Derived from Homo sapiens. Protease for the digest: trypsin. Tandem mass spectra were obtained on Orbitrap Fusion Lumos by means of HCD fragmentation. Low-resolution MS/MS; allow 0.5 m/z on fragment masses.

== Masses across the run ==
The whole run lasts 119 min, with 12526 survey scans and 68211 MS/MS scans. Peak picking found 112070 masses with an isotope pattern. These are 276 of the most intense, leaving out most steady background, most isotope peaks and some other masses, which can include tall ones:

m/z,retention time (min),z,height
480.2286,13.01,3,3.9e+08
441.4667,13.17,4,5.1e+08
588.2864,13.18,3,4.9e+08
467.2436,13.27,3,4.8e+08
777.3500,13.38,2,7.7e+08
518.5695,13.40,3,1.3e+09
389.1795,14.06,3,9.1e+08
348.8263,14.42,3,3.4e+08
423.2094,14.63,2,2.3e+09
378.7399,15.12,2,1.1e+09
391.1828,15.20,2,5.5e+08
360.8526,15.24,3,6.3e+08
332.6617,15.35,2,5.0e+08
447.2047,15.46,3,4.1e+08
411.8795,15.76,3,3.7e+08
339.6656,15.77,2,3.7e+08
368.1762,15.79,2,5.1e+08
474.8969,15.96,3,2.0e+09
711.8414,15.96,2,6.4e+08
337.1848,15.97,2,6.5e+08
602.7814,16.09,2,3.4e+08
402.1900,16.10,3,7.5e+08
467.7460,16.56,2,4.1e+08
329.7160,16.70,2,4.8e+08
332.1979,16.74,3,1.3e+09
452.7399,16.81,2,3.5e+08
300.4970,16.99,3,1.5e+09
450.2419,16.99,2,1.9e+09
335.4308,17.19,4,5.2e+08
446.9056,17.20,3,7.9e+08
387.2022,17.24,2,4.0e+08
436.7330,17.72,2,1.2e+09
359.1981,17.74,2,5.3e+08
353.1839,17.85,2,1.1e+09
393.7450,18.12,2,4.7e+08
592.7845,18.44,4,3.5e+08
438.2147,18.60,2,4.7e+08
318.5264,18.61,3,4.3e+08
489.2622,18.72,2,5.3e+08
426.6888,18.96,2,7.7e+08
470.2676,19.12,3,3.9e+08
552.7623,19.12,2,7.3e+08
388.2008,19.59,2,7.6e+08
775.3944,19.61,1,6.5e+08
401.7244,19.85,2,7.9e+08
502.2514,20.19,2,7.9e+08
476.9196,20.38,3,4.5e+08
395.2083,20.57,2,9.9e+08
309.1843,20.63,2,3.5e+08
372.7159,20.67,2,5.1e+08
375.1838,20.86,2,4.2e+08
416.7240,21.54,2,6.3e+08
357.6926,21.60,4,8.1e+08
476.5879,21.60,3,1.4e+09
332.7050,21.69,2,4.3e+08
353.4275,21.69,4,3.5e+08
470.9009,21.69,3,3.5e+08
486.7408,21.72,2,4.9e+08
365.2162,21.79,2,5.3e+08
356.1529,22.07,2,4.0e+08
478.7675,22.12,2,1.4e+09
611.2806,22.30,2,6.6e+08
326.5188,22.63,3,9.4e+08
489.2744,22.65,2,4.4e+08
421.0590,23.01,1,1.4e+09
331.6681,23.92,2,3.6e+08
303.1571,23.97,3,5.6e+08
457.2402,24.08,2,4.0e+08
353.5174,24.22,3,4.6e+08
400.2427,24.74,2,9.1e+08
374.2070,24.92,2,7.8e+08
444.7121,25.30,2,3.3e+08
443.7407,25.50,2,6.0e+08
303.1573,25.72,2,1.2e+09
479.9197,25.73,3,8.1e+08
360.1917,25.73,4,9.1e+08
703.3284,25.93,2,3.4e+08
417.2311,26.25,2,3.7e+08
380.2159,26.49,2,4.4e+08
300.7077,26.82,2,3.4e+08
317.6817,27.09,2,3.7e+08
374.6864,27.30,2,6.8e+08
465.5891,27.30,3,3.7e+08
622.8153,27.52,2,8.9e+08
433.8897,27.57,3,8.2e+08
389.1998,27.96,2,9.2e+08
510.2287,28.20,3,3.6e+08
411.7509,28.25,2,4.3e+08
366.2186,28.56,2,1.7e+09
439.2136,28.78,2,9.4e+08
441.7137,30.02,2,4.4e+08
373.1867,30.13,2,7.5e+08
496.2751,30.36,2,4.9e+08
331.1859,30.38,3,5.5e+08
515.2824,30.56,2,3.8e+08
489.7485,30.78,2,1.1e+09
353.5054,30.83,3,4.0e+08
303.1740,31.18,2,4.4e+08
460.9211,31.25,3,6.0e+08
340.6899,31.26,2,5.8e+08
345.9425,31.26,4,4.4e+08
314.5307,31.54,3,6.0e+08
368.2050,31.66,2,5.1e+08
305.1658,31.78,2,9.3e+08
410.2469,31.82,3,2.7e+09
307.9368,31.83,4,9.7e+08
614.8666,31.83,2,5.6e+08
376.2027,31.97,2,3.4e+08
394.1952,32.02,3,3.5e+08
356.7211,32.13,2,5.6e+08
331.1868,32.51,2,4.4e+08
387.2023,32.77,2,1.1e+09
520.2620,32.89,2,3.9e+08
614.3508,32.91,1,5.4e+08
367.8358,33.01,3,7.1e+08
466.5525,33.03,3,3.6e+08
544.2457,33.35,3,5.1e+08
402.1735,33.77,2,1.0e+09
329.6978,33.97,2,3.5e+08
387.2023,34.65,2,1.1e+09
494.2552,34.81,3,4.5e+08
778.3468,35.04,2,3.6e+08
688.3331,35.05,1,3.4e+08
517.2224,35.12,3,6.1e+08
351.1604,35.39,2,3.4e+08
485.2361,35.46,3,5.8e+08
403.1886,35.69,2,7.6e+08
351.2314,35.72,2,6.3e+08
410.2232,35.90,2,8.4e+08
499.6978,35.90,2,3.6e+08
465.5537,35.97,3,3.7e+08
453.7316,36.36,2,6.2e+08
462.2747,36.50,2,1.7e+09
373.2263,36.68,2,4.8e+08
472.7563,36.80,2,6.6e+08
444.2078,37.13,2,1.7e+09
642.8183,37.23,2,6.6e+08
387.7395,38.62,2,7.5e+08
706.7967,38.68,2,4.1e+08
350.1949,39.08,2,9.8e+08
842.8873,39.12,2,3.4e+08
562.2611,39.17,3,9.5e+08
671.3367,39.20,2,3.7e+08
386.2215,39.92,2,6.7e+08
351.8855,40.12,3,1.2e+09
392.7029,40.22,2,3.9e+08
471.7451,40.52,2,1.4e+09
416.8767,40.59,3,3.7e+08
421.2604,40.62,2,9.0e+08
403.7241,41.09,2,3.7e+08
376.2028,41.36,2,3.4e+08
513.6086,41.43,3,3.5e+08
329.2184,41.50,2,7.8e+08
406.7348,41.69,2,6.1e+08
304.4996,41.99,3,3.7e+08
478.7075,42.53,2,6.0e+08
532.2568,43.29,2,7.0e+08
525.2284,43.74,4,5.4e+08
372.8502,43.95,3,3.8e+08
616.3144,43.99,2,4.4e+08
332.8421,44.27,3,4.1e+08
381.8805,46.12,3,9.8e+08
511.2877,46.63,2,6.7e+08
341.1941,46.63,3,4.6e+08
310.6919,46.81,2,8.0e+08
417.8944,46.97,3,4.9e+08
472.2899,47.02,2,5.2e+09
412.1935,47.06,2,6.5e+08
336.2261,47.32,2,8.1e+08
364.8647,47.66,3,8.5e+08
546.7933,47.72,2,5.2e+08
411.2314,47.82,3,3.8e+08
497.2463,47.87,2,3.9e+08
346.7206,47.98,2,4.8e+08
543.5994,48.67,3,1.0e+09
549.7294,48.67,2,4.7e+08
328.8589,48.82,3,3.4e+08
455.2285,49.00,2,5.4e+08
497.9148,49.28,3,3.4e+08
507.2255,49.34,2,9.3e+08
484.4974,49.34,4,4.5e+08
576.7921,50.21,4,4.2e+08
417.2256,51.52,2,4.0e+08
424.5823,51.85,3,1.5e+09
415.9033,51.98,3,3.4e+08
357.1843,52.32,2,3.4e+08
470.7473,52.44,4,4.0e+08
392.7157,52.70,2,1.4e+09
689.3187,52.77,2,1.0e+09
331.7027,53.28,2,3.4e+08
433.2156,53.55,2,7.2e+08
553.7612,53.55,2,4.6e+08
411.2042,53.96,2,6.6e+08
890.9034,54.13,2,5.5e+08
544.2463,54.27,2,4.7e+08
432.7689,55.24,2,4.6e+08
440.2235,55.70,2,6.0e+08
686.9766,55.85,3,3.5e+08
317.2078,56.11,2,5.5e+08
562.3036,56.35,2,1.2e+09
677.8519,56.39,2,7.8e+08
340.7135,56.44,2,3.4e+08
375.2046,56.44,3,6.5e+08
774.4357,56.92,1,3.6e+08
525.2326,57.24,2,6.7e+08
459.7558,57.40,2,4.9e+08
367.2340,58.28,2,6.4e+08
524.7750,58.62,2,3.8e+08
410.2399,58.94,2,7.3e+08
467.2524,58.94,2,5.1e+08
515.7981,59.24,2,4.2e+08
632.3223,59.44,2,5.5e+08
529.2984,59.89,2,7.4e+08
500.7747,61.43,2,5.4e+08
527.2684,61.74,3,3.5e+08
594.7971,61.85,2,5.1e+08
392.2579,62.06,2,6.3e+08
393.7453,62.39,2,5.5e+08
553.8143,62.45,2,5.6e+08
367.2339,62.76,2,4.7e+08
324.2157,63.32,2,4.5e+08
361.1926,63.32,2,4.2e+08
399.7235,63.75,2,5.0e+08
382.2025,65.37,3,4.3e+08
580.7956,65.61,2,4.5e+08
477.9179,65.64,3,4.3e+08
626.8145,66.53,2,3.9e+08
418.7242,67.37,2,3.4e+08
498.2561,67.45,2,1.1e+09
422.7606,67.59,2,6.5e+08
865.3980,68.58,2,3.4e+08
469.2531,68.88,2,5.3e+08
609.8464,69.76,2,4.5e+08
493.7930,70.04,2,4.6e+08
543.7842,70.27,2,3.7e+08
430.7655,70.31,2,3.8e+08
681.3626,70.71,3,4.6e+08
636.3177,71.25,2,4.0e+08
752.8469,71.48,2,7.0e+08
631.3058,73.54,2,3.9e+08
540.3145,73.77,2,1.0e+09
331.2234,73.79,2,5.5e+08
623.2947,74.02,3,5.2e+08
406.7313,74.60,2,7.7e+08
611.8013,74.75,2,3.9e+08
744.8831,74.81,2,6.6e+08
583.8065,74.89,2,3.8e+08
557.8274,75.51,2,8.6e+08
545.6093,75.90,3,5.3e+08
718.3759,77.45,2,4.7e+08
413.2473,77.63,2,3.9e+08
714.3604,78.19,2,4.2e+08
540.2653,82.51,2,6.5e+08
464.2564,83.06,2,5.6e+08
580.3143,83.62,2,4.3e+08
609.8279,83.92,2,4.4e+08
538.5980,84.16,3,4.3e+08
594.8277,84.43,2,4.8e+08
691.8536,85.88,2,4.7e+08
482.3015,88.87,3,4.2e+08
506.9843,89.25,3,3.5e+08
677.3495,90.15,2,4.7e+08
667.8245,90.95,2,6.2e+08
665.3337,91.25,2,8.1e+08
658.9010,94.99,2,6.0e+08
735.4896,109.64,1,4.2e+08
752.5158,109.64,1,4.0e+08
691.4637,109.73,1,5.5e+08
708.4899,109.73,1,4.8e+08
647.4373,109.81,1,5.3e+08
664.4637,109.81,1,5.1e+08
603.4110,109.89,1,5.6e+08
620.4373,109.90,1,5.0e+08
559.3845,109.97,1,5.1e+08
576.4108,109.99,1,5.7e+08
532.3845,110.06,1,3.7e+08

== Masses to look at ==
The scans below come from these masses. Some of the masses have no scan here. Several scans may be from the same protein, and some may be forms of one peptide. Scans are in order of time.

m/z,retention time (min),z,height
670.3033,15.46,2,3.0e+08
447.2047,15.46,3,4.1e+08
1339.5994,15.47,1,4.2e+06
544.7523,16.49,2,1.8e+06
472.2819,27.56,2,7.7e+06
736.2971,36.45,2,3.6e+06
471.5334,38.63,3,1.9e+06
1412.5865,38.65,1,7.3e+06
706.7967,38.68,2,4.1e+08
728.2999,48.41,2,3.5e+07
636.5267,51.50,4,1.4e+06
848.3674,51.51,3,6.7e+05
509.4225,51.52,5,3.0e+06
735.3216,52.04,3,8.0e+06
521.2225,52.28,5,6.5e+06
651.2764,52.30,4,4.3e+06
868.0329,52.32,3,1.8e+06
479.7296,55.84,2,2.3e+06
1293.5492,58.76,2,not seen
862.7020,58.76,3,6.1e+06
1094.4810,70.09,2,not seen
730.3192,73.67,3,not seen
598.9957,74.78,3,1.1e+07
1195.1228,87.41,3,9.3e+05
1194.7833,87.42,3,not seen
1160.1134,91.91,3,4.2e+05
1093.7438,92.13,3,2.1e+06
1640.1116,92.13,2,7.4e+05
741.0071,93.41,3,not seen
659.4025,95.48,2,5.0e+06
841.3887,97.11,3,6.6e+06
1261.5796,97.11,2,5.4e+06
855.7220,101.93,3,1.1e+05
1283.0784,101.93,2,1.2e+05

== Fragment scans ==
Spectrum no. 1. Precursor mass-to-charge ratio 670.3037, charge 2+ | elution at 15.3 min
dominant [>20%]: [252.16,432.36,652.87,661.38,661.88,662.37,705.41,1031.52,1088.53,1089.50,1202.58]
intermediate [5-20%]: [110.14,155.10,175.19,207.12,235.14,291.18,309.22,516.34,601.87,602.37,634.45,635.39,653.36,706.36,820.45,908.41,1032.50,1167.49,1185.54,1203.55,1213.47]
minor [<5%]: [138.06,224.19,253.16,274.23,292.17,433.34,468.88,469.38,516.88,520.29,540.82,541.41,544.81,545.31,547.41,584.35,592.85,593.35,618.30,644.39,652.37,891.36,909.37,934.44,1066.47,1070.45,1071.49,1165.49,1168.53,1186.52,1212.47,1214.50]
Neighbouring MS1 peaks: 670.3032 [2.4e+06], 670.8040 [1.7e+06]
Leading candidate: HNGPNDASDGTVR (99%)
Fragment annotation: 1088.53 = y11+ | 252.16 = b2+ | 1202.58 = y12+ | 1089.50 = y11+ isotope | 432.36 = y4+ | 705.41 = y7+ | 661.38 = parent-H2O++ | 1031.52 = y10+ | 1203.55 = y12+ isotope | 908.41 = b9+ | 635.39 = b6+ | 634.45 = y6+ | 601.87 = y12++ | 516.34 = y10++ | 235.14 = b2-NH3+ | 706.36 = b7+ | 1032.50 = y10+ isotope | 309.22 = b3+ | 175.19 = y1+ | 291.18 = b3-H2O+ | 1185.54 = y12-NH3+ | 820.45 = y8+ | 224.19 = a2+ | 618.30 = b6-NH3+ | 934.44 = y9+ | 544.81 = y11++ | 909.37 = b9+ isotope | 547.41 = y5+ | 592.85 = y12-H2O++ | 433.34 = y4+ isotope | 891.36 = b9-NH3+ | 1165.49 = b12+ | 1071.49 = y11-NH3+ | 1186.52 = y12-NH3+ isotope | 1070.45 = y11-H2O+ | 1066.47 = b11+ | 274.23 = y2+ | 520.29 = b5+

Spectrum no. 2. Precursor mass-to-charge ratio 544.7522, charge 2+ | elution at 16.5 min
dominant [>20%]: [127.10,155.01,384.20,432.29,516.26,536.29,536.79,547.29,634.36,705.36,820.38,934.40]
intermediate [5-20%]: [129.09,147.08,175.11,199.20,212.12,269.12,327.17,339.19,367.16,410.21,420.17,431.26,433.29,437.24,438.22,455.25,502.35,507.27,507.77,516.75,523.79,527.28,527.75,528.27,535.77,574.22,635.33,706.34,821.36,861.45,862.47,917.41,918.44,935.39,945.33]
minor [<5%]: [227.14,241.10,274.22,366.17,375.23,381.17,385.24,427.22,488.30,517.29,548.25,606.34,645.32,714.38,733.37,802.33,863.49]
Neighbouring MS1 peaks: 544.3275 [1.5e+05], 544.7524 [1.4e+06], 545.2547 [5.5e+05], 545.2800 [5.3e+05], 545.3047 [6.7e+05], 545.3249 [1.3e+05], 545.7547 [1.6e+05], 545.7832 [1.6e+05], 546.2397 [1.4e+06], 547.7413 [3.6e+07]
Compared with scan 1, this peptide measures about 251.10 Da lighter. Recurring here: that scan's y2+, y4+, y5+, y6+, y7+, y8+, y9+ and y10++. Moved by the same mass: that scan's b5+ to 269.12 (b3+ here), b6+ to 384.20 (b4+ here), b7+ to 455.25 (b5+ here).
Leading candidate: GPNDASDGTVR (99%)
Fragment annotation: 634.36 = y6+ | 705.36 = y7+ | 934.40 = y9+ | 820.38 = y8+ | 432.29 = y4+ | 516.26 = y10++ | 127.10 = a2+ | 547.29 = y5+ | 384.20 = b4+ | 155.01 = b2+ | 438.22 = b5-NH3+ | 935.39 = y9+ isotope | 535.77 = parent-H2O++ | 635.33 = y6+ isotope | 821.36 = y8+ isotope | 367.16 = b4-NH3+ | 455.25 = b5+ | 175.11 = y1+ | 706.34 = y7+ isotope | 917.41 = y9-NH3+ | 269.12 = b3+ | 437.24 = b5-H2O+ | 433.29 = y4+ isotope | 548.25 = y5+ isotope | 802.33 = y8-H2O+ | 375.23 = y3+ | 366.17 = b4-H2O+ | 274.22 = y2+ | 427.22 = a5+ | 714.38 = b8+ | 241.10 = a3+ | 385.24 = b4+ isotope

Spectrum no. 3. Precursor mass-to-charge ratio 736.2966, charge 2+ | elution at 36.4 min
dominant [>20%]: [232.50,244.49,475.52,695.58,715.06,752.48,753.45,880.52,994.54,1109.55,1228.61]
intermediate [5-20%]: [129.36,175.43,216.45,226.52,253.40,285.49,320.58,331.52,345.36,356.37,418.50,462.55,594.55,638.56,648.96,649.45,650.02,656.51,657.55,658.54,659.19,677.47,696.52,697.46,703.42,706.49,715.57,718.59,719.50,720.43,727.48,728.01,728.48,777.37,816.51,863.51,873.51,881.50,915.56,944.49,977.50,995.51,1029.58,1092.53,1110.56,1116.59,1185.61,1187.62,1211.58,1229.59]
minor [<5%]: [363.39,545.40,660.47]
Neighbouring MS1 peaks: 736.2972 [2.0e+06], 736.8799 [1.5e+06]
Leading candidate: [+43.0058]-DGM[+15.9949]DNQGGYGSVGR (75%)
Fragment annotation: 752.48 = y8+ | 475.52 = y5+ | 232.50 = y2+ | 695.58 = y7+ | 1109.55 = y11+ | 880.52 = y9+ | 994.54 = y10+ | 753.45 = y8+ isotope | 638.56 = y6+ | 331.52 = y3+ | 418.50 = y4+ | 816.51 = b8-H2O+ | 1110.56 = y11+ isotope | 720.43 = b6+ | 863.51 = y9-NH3+ | 881.50 = y9+ isotope | 657.55 = y13++ | 995.51 = y10+ isotope | 696.52 = y7+ isotope | 677.47 = y7-H2O+ | 345.36 = b3-H2O+ | 727.48 = parent-H2O++ | 216.45 = b2+ | 175.43 = y1+ | 703.42 = b6-NH3+ | 777.37 = b7+ | 363.39 = b3+

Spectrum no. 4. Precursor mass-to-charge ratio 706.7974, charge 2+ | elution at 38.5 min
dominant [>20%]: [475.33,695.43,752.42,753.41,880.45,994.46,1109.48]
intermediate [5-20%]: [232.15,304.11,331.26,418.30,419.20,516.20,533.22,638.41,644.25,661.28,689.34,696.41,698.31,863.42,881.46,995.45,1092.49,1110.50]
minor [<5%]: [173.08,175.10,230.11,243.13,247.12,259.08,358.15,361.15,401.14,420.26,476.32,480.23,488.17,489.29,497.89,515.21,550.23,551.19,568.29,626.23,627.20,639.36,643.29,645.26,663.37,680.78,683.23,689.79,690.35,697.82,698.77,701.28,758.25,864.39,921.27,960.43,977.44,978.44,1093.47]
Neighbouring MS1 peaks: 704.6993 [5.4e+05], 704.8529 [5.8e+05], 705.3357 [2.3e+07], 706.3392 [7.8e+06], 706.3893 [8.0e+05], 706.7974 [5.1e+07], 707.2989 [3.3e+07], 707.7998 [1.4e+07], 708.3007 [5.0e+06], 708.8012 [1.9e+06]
Leading candidate: DGMDNQGGYGSVGR (99%)
Fragment annotation: 752.42 = y8+ | 475.33 = y5+ | 880.45 = y9+ | 695.43 = y7+ | 1109.48 = y11+ | 753.41 = y8+ isotope | 994.46 = y10+ | 232.15 = y2+ | 638.41 = y6+ | 533.22 = b5+ | 419.20 = b4+ | 644.25 = b6-NH3+ | 331.26 = y3+ | 418.30 = y4+ | 1110.50 = y11+ isotope | 863.42 = y9-NH3+ | 661.28 = b6+ | 995.45 = b10+ | 304.11 = b3+ | 1092.49 = y11-NH3+ | 881.46 = y9+ isotope | 516.20 = b5-NH3+ | 696.41 = y7+ isotope | 476.32 = y5+ isotope | 701.28 = b7-NH3+ | 697.82 = parent-H2O++ | 175.10 = y1+ | 515.21 = b5-H2O+ | 401.14 = b4-H2O+ | 643.29 = b6-H2O+ | 921.27 = b9-NH3+ | 758.25 = b8-NH3+ | 173.08 = b2+ | 639.36 = y6+ isotope | 864.39 = y9-NH3+ isotope | 1093.47 = y11-NH3+ isotope | 645.26 = b6-NH3+ isotope | 420.26 = b4+ isotope

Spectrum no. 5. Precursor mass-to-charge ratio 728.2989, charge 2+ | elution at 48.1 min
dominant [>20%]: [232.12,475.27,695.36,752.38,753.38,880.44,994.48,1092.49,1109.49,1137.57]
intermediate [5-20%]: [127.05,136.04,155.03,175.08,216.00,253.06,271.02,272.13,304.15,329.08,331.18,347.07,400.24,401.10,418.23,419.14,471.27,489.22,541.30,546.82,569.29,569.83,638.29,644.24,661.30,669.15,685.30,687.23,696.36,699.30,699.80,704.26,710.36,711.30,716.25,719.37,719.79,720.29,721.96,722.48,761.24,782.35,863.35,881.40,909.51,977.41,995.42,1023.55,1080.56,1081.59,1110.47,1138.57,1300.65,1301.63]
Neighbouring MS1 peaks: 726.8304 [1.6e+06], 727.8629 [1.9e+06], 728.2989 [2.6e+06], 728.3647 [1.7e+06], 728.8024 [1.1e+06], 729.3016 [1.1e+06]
Compared with scan 4, this peptide measures about 43.00 Da heavier. Shared peaks include that scan's y4+, y5+, y6+, y7+, y8+, y9+, y10+ and y11+. Shifted by that mass: scan 4's b2+ to 216.00, b3+ to 347.07, b6+ to 704.26.
Leading candidate: [+43.0058]-DGMDNQGGYGSVGR (80%)
Fragment annotation: 752.38 = y8+ | 475.27 = y5+ | 1109.49 = y11+ | 232.12 = y2+ | 994.48 = y10+ | 695.36 = y7+ | 880.44 = y9+ | 1092.49 = y11-NH3+ | 753.38 = y8+ isotope | 331.18 = y3+ | 638.29 = y6+ | 216.00 = b2+ | 418.23 = y4+ | 1110.47 = y11+ isotope | 347.07 = b3+ | 704.26 = b6+ | 696.36 = y7+ isotope | 863.35 = y9-NH3+ | 687.23 = b6-NH3+ | 400.24 = y4-H2O+ | 329.08 = b3-H2O+ | 761.24 = b7+ | 881.40 = y9+ isotope | 977.41 = y10-NH3+ | 175.08 = y1+ | 136.04 = immonium Y | 995.42 = y10+ isotope | 719.37 = parent-H2O++

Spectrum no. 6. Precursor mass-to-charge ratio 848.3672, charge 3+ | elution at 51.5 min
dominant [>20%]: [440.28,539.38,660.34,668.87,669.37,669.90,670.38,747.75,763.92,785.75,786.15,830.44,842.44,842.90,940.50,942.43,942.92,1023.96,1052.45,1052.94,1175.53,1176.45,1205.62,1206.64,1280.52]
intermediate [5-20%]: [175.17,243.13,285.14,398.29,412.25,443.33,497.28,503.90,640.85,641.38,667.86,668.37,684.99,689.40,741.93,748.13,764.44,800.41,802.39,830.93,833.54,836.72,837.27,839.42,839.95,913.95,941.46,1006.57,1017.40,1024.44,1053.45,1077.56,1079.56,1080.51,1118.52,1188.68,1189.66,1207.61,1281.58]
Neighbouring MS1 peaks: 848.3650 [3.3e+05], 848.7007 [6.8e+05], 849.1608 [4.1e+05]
Leading candidate: GMGGHGYGGAGDASSGFHGGHFVHMR (99%)
Fragment annotation: 1052.45 = y21++ | 842.44 = parent-H2O+++ | 942.43 = y19++ | 940.50 = y8+ | 1023.96 = y20++ | 747.75 = y22+++ | 660.34 = b7+ or b16++ | 440.28 = b5+ | 763.92 = y14++ | 1175.53 = b14+ | 539.38 = y9++ | 1176.45 = b14+ isotope | 1077.56 = y9+ | 497.28 = b6+ | 412.25 = a5+ | 1017.40 = b12+ | 830.93 = b19++ | 913.95 = y18++ | 941.46 = y8+ isotope | 443.33 = y3+ | 689.40 = y5+ | 641.38 = y11++ | 802.39 = b18++ | 175.17 = y1+ | 285.14 = b4-H2O+ | 684.99 = y12++

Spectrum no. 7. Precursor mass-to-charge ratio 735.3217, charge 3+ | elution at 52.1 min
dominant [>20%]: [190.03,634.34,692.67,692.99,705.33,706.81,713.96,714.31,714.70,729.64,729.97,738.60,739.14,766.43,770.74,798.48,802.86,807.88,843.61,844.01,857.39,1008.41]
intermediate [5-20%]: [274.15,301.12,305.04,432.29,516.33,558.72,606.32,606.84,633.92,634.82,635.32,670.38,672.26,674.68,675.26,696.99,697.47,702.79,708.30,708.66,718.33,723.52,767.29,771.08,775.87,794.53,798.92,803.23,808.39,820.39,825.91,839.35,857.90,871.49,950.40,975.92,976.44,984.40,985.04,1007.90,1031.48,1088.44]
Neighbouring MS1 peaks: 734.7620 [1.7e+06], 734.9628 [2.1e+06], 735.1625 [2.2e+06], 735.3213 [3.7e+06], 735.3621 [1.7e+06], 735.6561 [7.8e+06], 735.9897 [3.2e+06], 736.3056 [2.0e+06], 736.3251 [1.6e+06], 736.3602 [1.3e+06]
Compared with scan 1, this peptide measures about 864.35 Da heavier. The peaks in common include that scan's y2+, y4+, y6+, y7+, y8+, y10+, y10++ and y11+.
Leading candidate: [+42.0106]-M[+15.9949]DWVM[+15.9949]KHNGPNDASDGTVR (99%)
Fragment annotation: 729.64 = parent-H2O+++ | 634.34 = y6+ | 692.67 = b11++ | 190.03 = b1+ | 857.39 = y16++ | 1008.41 = y18++ | 807.88 = y15++ | 705.33 = y7+ | 1088.44 = y11+ | 670.38 = y13++ | 950.40 = y17++ | 432.29 = y4+ | 984.40 = b7-H2O+ | 820.39 = y8+ | 516.33 = y10++ | 558.72 = b8++ | 274.15 = y2+ | 305.04 = b2+ | 1031.48 = y10+

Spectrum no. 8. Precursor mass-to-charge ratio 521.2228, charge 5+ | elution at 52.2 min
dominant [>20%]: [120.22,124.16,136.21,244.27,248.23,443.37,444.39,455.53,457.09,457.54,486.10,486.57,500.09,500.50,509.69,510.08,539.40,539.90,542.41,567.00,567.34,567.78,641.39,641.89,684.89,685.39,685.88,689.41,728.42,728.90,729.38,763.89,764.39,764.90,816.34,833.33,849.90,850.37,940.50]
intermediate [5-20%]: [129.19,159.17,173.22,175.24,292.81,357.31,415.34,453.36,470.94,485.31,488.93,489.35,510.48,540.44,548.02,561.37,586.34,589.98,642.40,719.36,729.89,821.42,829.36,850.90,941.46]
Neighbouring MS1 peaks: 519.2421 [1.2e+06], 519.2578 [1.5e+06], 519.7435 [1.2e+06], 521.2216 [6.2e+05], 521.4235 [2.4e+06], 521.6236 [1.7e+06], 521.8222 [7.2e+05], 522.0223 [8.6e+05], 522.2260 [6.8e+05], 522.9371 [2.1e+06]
Against scan 6, this peptide measures about 59.00 Da heavier. The peaks in common include that scan's y1+, y3+, y5+, y8+, y11++ and y12++.
Leading candidate: [+43.0058]-GM[+15.9949]GGHGYGGAGDASSGFHGGHFVHMR (75%)
Fragment annotation: 728.42 = y13++ | 684.89 = y12++ | 486.10 = y13+++ | 641.39 = y11++ | 443.37 = y3+ | 542.41 = y4+ | 567.34 = y16+++ | 509.69 = y14+++ | 940.50 = y8+ | 850.37 = y16++ | 833.33 = b9+ | 120.22 = immonium F | 248.23 = b2+ | 689.41 = y5+ | 136.21 = immonium Y | 470.94 = y8++ | 941.46 = y8+ isotope | 719.36 = b7+ | 175.24 = y1+ | 821.42 = y15++

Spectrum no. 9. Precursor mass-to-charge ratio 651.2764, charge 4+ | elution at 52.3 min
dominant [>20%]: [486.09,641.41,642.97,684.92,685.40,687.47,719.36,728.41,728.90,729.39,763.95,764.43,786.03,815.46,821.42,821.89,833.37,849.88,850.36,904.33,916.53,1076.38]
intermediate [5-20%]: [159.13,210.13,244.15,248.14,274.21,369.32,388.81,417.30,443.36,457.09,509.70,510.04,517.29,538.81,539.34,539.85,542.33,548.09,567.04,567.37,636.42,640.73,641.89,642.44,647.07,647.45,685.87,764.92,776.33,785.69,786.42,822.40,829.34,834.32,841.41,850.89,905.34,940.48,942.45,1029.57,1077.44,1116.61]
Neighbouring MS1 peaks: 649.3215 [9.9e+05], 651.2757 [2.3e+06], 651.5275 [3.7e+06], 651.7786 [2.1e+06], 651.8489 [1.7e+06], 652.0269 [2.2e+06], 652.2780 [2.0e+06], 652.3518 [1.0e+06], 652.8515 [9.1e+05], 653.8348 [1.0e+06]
Against scan 6, this peptide measures about 59.00 Da heavier. Recurring here: scan 6's y3+, y8+, y11++, y12++, y14++ and y19++. Shifted by that mass: scan 6's b12+ to 1076.38.
Leading candidate: [+43.0058]-GM[+15.9949]GGHGYGGAGDASSGFHGGHFVHMR (70%)
Fragment annotation: 728.41 = y13++ | 833.37 = b9+ | 684.92 = y12++ | 763.95 = y14++ | 849.88 = y16++ | 821.42 = y15++ | 641.41 = y11++ | 904.33 = b10+ | 719.36 = b7+ or y13-H2O++ | 1076.38 = b12+ | 786.03 = y24+++ | 940.48 = y8+ | 417.30 = b9++ | 834.32 = b9+ isotope | 248.14 = b2+ | 542.33 = y4+ | 443.36 = y3+ | 647.07 = parent-H2O++++ | 776.33 = b8+ | 388.81 = b8++ | 538.81 = b12++ | 942.45 = y19++ | 905.34 = b10+ isotope

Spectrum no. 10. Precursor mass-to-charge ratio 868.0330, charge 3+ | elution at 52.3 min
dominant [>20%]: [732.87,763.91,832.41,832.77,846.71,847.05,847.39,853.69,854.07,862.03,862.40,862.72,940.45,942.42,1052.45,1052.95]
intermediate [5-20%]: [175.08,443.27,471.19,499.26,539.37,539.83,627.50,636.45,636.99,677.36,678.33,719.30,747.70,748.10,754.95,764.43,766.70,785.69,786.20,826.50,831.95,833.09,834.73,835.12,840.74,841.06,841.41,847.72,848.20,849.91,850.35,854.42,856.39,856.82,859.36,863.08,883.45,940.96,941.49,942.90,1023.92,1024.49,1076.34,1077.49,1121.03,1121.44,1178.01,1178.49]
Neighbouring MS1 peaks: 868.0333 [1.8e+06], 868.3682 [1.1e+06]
Against scan 6, the neutral mass is about 59.00 Da heavier. The peaks in common include that scan's y1+, y3+, y8+, y9+, y19++, y20++ and y21++. Moved by the same mass, divided by the ion's charge: that scan's b5+ to 499.26, b12+ to 1076.34, b18++ to 831.95.
Leading candidate: [+43.0058]-GM[+15.9949]GGHGYGGAGDASSGFHGGHFVHMR (50%)
Fragment annotation: 862.40 = parent-H2O+++ | 1052.45 = y21++ | 940.45 = y8+ | 942.42 = y19++ | 841.06 = y16-H2O++ | 1023.92 = y20++ | 826.50 = y6+ | 499.26 = b5+ | 1077.49 = y9+ | 850.35 = y16++ | 883.45 = y7+ | 443.27 = y3+ | 1076.34 = b12+ | 1121.44 = y22++ | 831.95 = b18++ | 719.30 = b7+ | 175.08 = y1+ | 1178.01 = y24++

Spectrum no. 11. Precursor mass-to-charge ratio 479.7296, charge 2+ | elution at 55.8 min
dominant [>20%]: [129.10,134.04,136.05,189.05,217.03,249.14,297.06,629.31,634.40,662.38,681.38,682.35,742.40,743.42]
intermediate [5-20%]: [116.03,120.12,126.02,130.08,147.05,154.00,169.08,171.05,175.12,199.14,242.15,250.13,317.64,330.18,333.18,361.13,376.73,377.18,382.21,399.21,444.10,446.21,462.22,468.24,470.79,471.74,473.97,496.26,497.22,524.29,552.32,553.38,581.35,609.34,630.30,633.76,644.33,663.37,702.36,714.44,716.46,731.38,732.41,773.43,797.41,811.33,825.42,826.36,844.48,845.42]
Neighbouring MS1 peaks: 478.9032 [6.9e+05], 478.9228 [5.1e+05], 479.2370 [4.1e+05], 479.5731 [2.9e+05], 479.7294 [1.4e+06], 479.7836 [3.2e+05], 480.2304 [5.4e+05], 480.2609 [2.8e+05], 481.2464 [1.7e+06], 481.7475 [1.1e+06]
Leading candidate: SEIKGFYD (98%)
Fragment annotation: 136.05 = immonium Y | 742.40 = y6+ | 189.05 = a2+ | 217.03 = b2+ | 134.04 = y1+ | 662.38 = b6+ | 629.31 = y5+ | 297.06 = y2+ | 634.40 = a6+ | 743.42 = y6+ isotope | 199.14 = b2-H2O+ | 663.37 = b6+ isotope | 120.12 = immonium F | 825.42 = b7+ | 630.30 = y5+ isotope | 470.79 = parent-H2O++ | 797.41 = a7+ | 330.18 = b3+ | 444.10 = y3+ | 644.33 = b6-H2O+ | 826.36 = b7+ isotope | 116.03 = y1-H2O+

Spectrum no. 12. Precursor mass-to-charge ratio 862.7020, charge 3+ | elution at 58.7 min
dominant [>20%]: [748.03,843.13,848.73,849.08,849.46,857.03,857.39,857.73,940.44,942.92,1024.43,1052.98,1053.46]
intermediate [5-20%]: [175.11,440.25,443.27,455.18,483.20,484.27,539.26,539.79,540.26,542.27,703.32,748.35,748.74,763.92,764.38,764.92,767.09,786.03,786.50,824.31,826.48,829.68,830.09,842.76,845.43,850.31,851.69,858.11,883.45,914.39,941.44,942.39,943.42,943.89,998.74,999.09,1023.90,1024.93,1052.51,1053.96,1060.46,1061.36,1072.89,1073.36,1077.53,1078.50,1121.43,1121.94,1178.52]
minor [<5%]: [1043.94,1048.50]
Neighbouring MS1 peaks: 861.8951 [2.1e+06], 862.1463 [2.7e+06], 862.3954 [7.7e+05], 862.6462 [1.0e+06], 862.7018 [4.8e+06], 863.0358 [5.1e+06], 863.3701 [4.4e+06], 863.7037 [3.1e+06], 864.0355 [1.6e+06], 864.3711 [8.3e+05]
Compared with scan 6, the neutral mass is about 43.00 Da heavier. The peaks in common include scan 6's y8+, y9+, y9++, y14++, y19++, y20++, y21++ and y22+++. Moved by the same mass: scan 6's b5+ to 483.20, b6+ to 540.26.
Leading candidate: [+43.0058]-GMGGHGYGGAGDASSGFHGGHFVHMR (65%)
Fragment annotation: 942.92 = y19++ | 857.03 = parent-H2O+++ | 940.44 = y8+ | 1024.43 = y20++ | 748.03 = y22+++ | 483.20 = b5+ | 829.68 = y25+++ | 786.03 = y24+++ | 540.26 = b6+ | 1052.51 = y21++ | 455.18 = a5+ | 443.27 = y3+ | 539.26 = y9++ | 703.32 = b7+ | 1060.46 = b12+ or y9-NH3+ | 826.48 = y6+ | 763.92 = y14++ | 542.27 = y4+ | 484.27 = b5+ isotope | 175.11 = y1+ | 1077.53 = y9+ | 883.45 = y7+

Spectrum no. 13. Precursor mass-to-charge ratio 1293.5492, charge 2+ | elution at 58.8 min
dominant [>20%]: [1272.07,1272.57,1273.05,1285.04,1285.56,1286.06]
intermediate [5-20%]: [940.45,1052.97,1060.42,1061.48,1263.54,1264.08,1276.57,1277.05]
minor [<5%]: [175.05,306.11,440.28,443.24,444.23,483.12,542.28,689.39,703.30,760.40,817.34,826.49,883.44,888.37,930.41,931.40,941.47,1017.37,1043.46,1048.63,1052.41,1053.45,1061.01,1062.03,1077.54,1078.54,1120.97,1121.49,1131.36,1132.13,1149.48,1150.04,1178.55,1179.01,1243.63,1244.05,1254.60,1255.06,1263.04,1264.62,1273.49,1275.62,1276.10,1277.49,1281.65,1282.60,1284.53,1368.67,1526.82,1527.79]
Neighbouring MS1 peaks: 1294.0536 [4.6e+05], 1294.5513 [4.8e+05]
Compared with scan 6, the neutral mass is about 43.00 Da heavier. Shared peaks include that scan's y1+, y3+, y5+, y8+, y9+ and y21++. Moved by the same mass: scan 6's b5+ to 483.12, b12+ to 1060.42.
Leading candidate: [+43.0058]-GMGGHGYGGAGDASSGFHGGHFVHMR (85%)
Fragment annotation: 1263.54 = y11-H2O+ | 940.45 = y8+ | 1060.42 = b12+ | 443.24 = y3+ | 941.47 = y8+ isotope | 1120.97 = y22++ | 483.12 = b5+ | 1052.41 = y21++ | 883.44 = y7+ | 689.39 = y5+ | 1284.53 = parent-H2O++ | 175.05 = y1+ | 703.30 = b7+ | 542.28 = y4+ | 1077.54 = y9+ | 1243.63 = y25++ | 1527.79 = y14+ isotope | 1526.82 = y14+ | 1368.67 = y12+ | 888.37 = b10+ | 1281.65 = y11+ | 817.34 = b9+ | 444.23 = y3+ isotope | 1282.60 = y11+ isotope | 1078.54 = y9+ isotope | 826.49 = y6+

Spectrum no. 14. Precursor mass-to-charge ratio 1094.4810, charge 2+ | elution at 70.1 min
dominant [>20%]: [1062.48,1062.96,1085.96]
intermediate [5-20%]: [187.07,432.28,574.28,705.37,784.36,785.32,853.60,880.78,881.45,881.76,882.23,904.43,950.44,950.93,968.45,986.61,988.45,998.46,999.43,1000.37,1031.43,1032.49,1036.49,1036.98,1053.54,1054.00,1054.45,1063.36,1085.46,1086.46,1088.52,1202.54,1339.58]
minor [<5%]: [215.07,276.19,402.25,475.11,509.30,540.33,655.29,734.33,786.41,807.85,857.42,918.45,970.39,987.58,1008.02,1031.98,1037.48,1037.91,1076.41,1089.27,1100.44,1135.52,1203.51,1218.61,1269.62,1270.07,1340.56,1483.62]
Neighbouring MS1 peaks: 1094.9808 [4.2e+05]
Against scan 7, this peptide measures about 16.00 Da lighter. Recurring here: that scan's y4+, y7+, y10+, y11+, y15++, y16++, y17++ and y18++.
Leading candidate: [+42.0106]-MDWVM[+15.9949]KHNGPNDASDGTVR (99%)
Fragment annotation: 432.28 = y4+ | 1085.46 = parent-H2O++ | 950.44 = y17++ | 1088.52 = y11+ | 705.37 = y7+ | 1339.58 = y13+ | 1202.54 = y12+ | 968.45 = b7-H2O+ | 574.28 = b4+ | 1031.43 = y10+ | 1203.51 = y12+ isotope | 807.85 = y15++ | 857.42 = y16++ | 1100.44 = b8+ | 1008.02 = y18++ | 475.11 = b3+ | 1483.62 = b12+ | 734.33 = y14++

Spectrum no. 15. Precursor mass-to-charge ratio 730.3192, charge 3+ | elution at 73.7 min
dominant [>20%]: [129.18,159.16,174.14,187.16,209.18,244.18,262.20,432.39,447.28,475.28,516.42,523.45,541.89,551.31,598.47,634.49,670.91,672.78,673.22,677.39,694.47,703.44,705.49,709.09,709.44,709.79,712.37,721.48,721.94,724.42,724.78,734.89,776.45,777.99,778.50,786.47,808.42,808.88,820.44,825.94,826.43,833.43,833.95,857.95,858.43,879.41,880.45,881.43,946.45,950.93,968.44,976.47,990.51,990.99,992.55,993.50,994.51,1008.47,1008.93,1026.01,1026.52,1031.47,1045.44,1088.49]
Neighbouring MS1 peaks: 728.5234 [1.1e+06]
Leading candidate: none found

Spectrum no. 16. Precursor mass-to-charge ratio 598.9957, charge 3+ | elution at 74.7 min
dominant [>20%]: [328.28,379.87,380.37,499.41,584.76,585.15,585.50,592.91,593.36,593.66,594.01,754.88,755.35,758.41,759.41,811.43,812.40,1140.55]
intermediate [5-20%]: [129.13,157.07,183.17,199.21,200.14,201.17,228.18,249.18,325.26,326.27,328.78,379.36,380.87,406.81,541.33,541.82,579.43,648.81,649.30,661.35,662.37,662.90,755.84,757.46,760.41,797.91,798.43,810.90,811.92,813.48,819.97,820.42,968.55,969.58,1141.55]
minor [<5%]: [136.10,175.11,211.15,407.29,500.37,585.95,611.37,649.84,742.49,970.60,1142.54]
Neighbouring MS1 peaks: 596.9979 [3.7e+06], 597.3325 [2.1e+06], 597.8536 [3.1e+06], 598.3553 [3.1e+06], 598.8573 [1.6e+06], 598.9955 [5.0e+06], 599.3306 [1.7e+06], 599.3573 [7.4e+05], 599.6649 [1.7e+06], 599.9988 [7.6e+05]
Leading candidate: [+43.0058]-LLGQRPGPYDRPIGGR (35%)
Fragment annotation: 328.28 = y6++ | 499.41 = y5+ | 592.91 = y11++ | 1140.55 = b10+ | 648.81 = b11++ | 129.13 = a1+ | 1141.55 = b10+ isotope | 157.07 = b1+ | 819.97 = y15++ | 175.11 = y1+ | 611.37 = b5+ | 500.37 = y5+ isotope | 136.10 = immonium Y

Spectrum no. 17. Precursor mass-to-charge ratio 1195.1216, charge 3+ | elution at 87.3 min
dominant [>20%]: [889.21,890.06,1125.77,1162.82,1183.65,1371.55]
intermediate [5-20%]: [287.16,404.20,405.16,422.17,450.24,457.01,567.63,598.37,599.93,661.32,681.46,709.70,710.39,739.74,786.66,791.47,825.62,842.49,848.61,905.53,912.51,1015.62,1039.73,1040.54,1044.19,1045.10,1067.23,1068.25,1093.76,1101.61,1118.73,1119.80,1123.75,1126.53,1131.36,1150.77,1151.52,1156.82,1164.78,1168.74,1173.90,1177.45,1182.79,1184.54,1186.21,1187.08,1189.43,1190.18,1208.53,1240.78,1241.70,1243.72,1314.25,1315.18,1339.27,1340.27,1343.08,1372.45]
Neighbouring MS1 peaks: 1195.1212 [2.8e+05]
Leading candidate: GGDGYDGGYGGFDDYGGYNN[+0.9840]YGYGNDGFDDRM[+15.9949]R (35%) or GGDGYDGGYGGFDDYGGYN[+0.9840]NYGYGNDGFDDRM[+15.9949]R (35%) or GGDGYDGGYGGFDDYGGYNNYGYGN[+0.9840]DGFDDRM[+15.9949]R (10%) or GGDGYDGGYGGFDDYGGYNNYGYGNDGFDDRM[+15.9949]R at M+1 (10%)
Fragment annotation under the best match: 1371.55 = y24++ | 1125.77 = y19++ | 1183.65 = y20++ | 599.93 = y10++ | 1189.43 = parent-H2O+++ | 1044.19 = y18++ | 1343.08 = y23++ | 1240.78 = y21++ | 457.01 = y7++ | 791.47 = y13++ | 709.70 = y12++ | 681.46 = y11++ | 912.51 = y7+ | 661.32 = b8-H2O+ | 450.24 = b5+ | 842.49 = b9+ | 287.16 = b4+

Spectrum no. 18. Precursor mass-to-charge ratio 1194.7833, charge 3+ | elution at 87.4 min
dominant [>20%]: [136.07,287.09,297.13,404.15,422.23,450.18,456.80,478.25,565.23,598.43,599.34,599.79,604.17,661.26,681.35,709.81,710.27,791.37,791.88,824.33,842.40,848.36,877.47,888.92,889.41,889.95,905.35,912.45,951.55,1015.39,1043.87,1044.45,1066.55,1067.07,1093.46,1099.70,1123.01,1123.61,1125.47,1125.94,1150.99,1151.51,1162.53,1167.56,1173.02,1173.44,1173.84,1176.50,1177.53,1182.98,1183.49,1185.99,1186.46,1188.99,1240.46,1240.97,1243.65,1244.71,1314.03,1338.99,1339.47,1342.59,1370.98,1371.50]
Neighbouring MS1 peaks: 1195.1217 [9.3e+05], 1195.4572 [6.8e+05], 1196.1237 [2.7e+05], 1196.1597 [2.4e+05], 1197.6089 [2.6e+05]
Leading candidate: GGDGYDGGYGGFDDYGGYNNYGYGNDGFDDRM[+15.9949]R (99%)
Fragment annotation: 1371.50 = y24++ | 1125.47 = y19++ | 709.81 = y12++ | 1188.99 = parent-H2O+++ | 1043.87 = y18++ | 1182.98 = y20++ | 456.80 = y7++ | 912.45 = y7+ | 791.37 = y13++ | 1240.46 = y21++ | 450.18 = b5+ | 848.36 = y14++ | 824.33 = b9-H2O+ | 599.79 = y10++ | 1342.59 = y23++ | 681.35 = y11++ | 565.23 = b6+ | 297.13 = y4++ | 905.35 = y15++ | 1123.61 = y9-H2O+ | 661.26 = b8-H2O+ | 1314.03 = y22++ | 1015.39 = y17++ | 136.07 = immonium Y | 287.09 = b4+ | 1099.70 = y29+++ | 842.40 = b9+ | 478.25 = y3+ | 604.17 = b7-H2O+

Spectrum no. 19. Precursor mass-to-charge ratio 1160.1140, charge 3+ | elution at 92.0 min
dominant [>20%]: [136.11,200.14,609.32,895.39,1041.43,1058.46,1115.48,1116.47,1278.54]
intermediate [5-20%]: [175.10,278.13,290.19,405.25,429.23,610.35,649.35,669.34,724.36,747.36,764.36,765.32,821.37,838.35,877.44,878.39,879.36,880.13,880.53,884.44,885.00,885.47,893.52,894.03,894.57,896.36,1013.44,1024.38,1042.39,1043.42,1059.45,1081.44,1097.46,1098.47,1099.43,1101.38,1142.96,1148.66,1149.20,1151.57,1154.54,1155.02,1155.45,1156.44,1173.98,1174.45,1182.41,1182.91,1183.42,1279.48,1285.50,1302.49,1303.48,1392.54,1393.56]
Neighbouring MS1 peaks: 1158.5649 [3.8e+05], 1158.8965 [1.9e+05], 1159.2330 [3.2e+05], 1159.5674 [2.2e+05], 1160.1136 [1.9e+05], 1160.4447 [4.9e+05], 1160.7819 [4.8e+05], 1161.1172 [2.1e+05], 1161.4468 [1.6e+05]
Leading candidate: [+43.0058]-RGGDGYDGGYGGFDDYGGYNNYGYGNDGFDDR (85%)
Fragment annotation: 1115.48 = y10+ | 895.39 = y8+ | 1116.47 = y10+ isotope | 1041.43 = b10+ | 609.32 = y5+ | 1278.54 = y11+ | 200.14 = b1+ | 136.11 = immonium Y | 1058.46 = y9+ | 1098.47 = b11+ | 896.36 = y8+ isotope | 764.36 = b7+ | 290.19 = y2+ | 878.39 = b9+ | 1279.48 = y11+ isotope | 724.36 = y6+ | 1042.39 = b10+ isotope | 649.35 = b6+ | 405.25 = y3+ | 1155.45 = b12+ | 838.35 = y7+ | 1059.45 = y9+ isotope | 429.23 = b4+ | 1302.49 = b13+ | 765.32 = b7+ isotope | 1156.44 = b12+ isotope | 1392.54 = y12+ | 1099.43 = b11+ isotope | 175.10 = y1+ | 1024.38 = b10-NH3+ | 1303.48 = b13+ isotope | 610.35 = y5+ isotope | 747.36 = b7-NH3+ | 1097.46 = y10-H2O+ | 1013.44 = a10+ | 1393.56 = y12+ isotope | 1081.44 = b11-NH3+ | 879.36 = b9+ isotope | 1285.50 = b13-NH3+

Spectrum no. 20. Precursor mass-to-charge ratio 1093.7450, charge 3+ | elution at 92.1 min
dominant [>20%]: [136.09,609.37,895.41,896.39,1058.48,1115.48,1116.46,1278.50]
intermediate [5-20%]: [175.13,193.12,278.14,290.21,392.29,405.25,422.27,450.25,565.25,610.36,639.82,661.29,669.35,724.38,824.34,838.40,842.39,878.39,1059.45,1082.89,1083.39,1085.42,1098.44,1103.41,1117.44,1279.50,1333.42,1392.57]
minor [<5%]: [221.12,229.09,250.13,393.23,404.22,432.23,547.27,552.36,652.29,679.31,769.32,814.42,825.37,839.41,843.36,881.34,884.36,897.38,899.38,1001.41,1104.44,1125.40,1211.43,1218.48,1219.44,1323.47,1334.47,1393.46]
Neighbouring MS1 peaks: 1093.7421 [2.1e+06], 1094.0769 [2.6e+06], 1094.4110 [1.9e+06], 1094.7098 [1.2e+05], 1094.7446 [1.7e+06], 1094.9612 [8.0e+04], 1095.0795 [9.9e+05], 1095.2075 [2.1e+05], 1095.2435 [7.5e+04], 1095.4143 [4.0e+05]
Against scan 19, this peptide measures about 199.11 Da lighter. Recurring here: scan 19's y3+, y5+, y6+, y7+, y8+, y9+, y10+ and y12+. Moved by the same mass: scan 19's b6+ to 450.25 (b5+ here), b7+ to 565.25 (b6+ here), b9+ to 679.31 (b8+ here), b10+ to 842.39 (b9+ here), b11+ to 899.38 (b10+ here).
Leading candidate: GGDGYDGGYGGFDDYGGYNNYGYGNDGFDDR (99%)
Fragment annotation: 1115.48 = y10+ | 895.41 = y8+ | 1116.46 = y10+ isotope | 136.09 = immonium Y | 609.37 = y5+ | 1058.48 = y9+ | 896.39 = y8+ isotope | 1278.50 = y11+ or b25++ | 290.21 = y2+ | 838.40 = y7+ | 724.38 = y6+ | 405.25 = y3+ | 1059.45 = y9+ isotope | 842.39 = b9+ | 824.34 = b9-H2O+ | 422.27 = a5+ | 450.25 = b5+ | 1103.41 = b12+ | 565.25 = b6+ | 1333.42 = b14+ | 610.36 = y5+ isotope | 1098.44 = y10-NH3+ | 175.13 = y1+ | 1082.89 = b21++ | 1392.57 = y12+ | 661.29 = b8-H2O+ | 1085.42 = b12-H2O+ | 639.82 = y11++ | 881.34 = b10-H2O+ | 1219.44 = y22++ | 547.27 = b6-H2O+ | 432.23 = b5-H2O+ | 1393.46 = y12+ isotope | 1218.48 = b13+ | 679.31 = b8+ | 1334.47 = b14+ isotope | 899.38 = b10+ | 843.36 = b9+ isotope | 1104.44 = b12+ isotope | 1001.41 = b20++ | 839.41 = y7+ isotope | 552.36 = y4+ | 825.37 = b9-H2O+ isotope

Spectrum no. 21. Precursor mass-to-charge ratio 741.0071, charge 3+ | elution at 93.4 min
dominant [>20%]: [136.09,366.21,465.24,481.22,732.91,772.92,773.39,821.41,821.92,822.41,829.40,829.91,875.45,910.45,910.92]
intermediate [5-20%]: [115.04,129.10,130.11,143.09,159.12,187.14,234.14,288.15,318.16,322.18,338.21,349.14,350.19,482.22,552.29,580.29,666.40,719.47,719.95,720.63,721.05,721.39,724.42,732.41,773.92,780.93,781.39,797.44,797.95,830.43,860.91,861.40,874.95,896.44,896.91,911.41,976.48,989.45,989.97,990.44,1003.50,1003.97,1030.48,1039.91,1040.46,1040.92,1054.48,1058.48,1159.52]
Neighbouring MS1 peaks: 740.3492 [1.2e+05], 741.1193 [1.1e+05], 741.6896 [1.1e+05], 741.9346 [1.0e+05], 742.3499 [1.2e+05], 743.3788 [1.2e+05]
Leading candidate: [+43.0058]-ATGEADVEFVTHEDAVAAMSK (35%)
Fragment annotation: 772.92 = b14++ | 910.45 = y17++ | 1003.50 = y19++ | 115.04 = b1+ | 874.95 = y16++ | 1159.52 = y11+ | 580.29 = y11++ | 130.11 = y1-NH3+ | 129.10 = y1-H2O+ | 1054.48 = y20++ | 1058.48 = y10+ | 234.14 = y2+

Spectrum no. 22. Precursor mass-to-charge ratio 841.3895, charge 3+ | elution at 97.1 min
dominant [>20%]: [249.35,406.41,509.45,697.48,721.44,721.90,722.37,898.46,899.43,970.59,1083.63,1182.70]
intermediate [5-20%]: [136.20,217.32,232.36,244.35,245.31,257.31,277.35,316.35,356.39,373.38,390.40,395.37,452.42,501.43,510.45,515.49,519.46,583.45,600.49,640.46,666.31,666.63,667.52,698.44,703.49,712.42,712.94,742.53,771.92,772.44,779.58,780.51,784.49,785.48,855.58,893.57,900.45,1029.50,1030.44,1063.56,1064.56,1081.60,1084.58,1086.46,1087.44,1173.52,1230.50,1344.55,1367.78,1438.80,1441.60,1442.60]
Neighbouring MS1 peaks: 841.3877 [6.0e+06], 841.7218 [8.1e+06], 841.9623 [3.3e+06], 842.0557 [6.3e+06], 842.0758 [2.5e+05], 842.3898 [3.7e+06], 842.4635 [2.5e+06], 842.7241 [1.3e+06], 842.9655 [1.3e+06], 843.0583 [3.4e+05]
Leading candidate: YIELFLNSTPGGGSGMGGSGMGGYGR (99%)
Fragment annotation: 898.46 = y10+ | 721.44 = y17++ | 899.43 = y10+ isotope | 509.45 = y5+ | 697.48 = y7+ | 249.35 = a2+ | 406.41 = b3+ | 1086.46 = y12+ | 784.49 = y8+ | 277.35 = b2+ | 1029.50 = y11+ | 640.46 = y6+ | 519.46 = b4+ | 779.58 = b6+ | 712.42 = y17-H2O++ | 666.63 = b13-H2O++ or b5+ | 390.40 = b6++ | 771.92 = y18++ | 452.42 = y4+ | 698.44 = y7+ isotope | 1087.44 = y12+ isotope | 395.37 = y3+ | 232.36 = y2+ | 510.45 = y5+ isotope | 515.49 = y11++ | 785.48 = y8+ isotope | 780.51 = b6+ isotope | 501.43 = b4-H2O+ | 893.57 = b7+ | 1030.44 = y11+ isotope | 1344.55 = y16+ | 1173.52 = y13+ | 1081.60 = b9+

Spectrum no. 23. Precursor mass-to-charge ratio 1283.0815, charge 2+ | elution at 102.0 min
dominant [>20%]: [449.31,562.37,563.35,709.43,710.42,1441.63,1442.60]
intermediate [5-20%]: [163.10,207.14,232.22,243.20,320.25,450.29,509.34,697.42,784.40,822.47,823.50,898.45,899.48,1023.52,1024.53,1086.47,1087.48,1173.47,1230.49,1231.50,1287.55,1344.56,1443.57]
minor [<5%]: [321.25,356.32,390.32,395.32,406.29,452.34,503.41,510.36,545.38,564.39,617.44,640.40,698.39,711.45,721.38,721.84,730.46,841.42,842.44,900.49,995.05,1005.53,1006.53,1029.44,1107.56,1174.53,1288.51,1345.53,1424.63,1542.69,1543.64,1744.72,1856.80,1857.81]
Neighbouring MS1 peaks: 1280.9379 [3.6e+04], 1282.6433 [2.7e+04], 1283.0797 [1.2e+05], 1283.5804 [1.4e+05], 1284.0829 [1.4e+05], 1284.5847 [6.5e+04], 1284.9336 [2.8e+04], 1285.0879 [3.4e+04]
Compared with scan 22, this peptide measures about 43.00 Da heavier. Shared peaks include that scan's y7+, y8+, y10+, y11+, y12+, y13+, y16+ and y17++. Shifted by that mass: scan 22's b2+ to 320.25, b3+ to 449.31, b4+ to 562.37, b6+ to 822.47.
Leading candidate: [+43.0058]-YIELFLNSTPGGGSGMGGSGMGGYGR (90%)
Fragment annotation: 562.37 = b4+ | 449.31 = b3+ | 709.43 = b5+ | 1441.63 = y17+ | 1442.60 = y17+ isotope | 563.35 = b4+ isotope | 710.42 = b5+ isotope | 822.47 = b6+ | 898.45 = y10+ | 320.25 = b2+ | 450.29 = b3+ isotope | 509.34 = y5+ | 1086.47 = y12+ | 823.50 = b6+ isotope | 232.22 = y2+ | 697.42 = y7+ | 1230.49 = y14+ | 899.48 = y10+ isotope | 1287.55 = y15+ | 1023.52 = b8+ | 207.14 = b1+ | 1344.56 = y16+ | 1087.48 = y12+ isotope | 1173.47 = y13+ | 1231.50 = y14+ isotope | 784.40 = y8+ | 1024.53 = b8+ isotope | 452.34 = y4+ | 1288.51 = y15+ isotope | 721.38 = y17++ | 1542.69 = y18+ | 1174.53 = y13+ isotope | 1029.44 = y11+ | 841.42 = y9+ | 1345.53 = y16+ isotope | 510.36 = y5+ isotope | 395.32 = y3+ | 640.40 = y6+ | 1005.53 = b8-H2O+ | 1543.64 = y18+ isotope | 1424.63 = y17-NH3+ | 1857.81 = y21+ isotope | 1107.56 = b9-NH3+ | 698.39 = y7+ isotope | 1856.80 = y21+

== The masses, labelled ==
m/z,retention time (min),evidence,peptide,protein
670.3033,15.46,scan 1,HNGPNDASDGTVR,HNRNPH3
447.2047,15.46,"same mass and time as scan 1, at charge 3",HNGPNDASDGTVR,HNRNPH3
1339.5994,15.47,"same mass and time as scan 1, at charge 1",HNGPNDASDGTVR,HNRNPH3
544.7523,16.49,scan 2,GPNDASDGTVR,HNRNPH3
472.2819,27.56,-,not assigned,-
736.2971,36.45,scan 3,[+43.0058]-DGM[+15.9949]DNQGGYGSVGR (uncertain),"HNRNPH3, if the peptide is right"
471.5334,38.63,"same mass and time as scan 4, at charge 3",DGMDNQGGYGSVGR,HNRNPH3
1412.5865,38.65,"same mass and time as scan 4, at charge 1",DGMDNQGGYGSVGR,HNRNPH3
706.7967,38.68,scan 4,DGMDNQGGYGSVGR,HNRNPH3
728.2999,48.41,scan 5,[+43.0058]-DGMDNQGGYGSVGR (uncertain),"HNRNPH3, if the peptide is right"
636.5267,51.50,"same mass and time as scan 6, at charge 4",GMGGHGYGGAGDASSGFHGGHFVHMR,HNRNPH3
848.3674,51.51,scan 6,GMGGHGYGGAGDASSGFHGGHFVHMR,HNRNPH3
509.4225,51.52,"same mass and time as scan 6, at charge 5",GMGGHGYGGAGDASSGFHGGHFVHMR,HNRNPH3
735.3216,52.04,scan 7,[+42.0106]-M[+15.9949]DWVM[+15.9949]KHNGPNDASDGTVR,HNRNPH3
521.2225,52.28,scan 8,[+43.0058]-GM[+15.9949]GGHGYGGAGDASSGFHGGHFVHMR (uncertain),"HNRNPH3, if the peptide is right"
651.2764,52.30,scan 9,[+43.0058]-GM[+15.9949]GGHGYGGAGDASSGFHGGHFVHMR (uncertain),"HNRNPH3, if the peptide is right"
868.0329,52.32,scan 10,[+43.0058]-GM[+15.9949]GGHGYGGAGDASSGFHGGHFVHMR (uncertain),"HNRNPH3, if the peptide is right"
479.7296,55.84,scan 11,SEIKGFYD,HNRNPH3
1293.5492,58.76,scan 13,[+43.0058]-GMGGHGYGGAGDASSGFHGGHFVHMR,HNRNPH3
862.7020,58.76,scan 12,[+43.0058]-GMGGHGYGGAGDASSGFHGGHFVHMR (uncertain),"HNRNPH3, if the peptide is right"
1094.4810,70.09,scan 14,[+42.0106]-MDWVM[+15.9949]KHNGPNDASDGTVR,HNRNPH3
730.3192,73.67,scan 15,not assigned,-
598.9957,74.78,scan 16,[+43.0058]-LLGQRPGPYDRPIGGR (only a guess),"HNRNPH3, if the peptide is right"
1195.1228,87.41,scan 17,GGDGYDGGYGGFDDYGGYNN[+0.9840]YGYGNDGFDDRM[+15.9949]R (modification uncertain),HNRNPH3
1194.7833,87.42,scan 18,GGDGYDGGYGGFDDYGGYNNYGYGNDGFDDRM[+15.9949]R,HNRNPH3
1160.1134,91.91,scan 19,[+43.0058]-RGGDGYDGGYGGFDDYGGYNNYGYGNDGFDDR,HNRNPH3
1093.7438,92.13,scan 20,GGDGYDGGYGGFDDYGGYNNYGYGNDGFDDR,HNRNPH3
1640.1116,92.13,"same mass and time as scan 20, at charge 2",GGDGYDGGYGGFDDYGGYNNYGYGNDGFDDR,HNRNPH3
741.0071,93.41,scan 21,[+43.0058]-ATGEADVEFVTHEDAVAAMSK (only a guess),"HNRNPH3, if the peptide is right"
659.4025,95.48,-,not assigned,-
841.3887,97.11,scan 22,YIELFLNSTPGGGSGMGGSGMGGYGR,HNRNPH3
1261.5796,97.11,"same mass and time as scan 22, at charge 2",YIELFLNSTPGGGSGMGGSGMGGYGR,HNRNPH3
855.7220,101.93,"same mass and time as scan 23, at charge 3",[+43.0058]-YIELFLNSTPGGGSGMGGSGMGGYGR,HNRNPH3
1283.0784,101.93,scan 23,[+43.0058]-YIELFLNSTPGGGSGMGGSGMGGYGR,HNRNPH3

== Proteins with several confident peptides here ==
- Scans 1, 2, 4, 6, 7, 11, 13, 14, 17, 18, 19, 20, 22 and 23: 10 peptides of Heterogeneous nuclear ribonucleoprotein H3 (HNRNPH3, P31942). These scans cover residues 1-19, 94-101, 138-171, 175-200 and 262-301 of its 346 residues. Scans 3, 5, 8, 9, 10, 12, 16 and 21 may belong here too.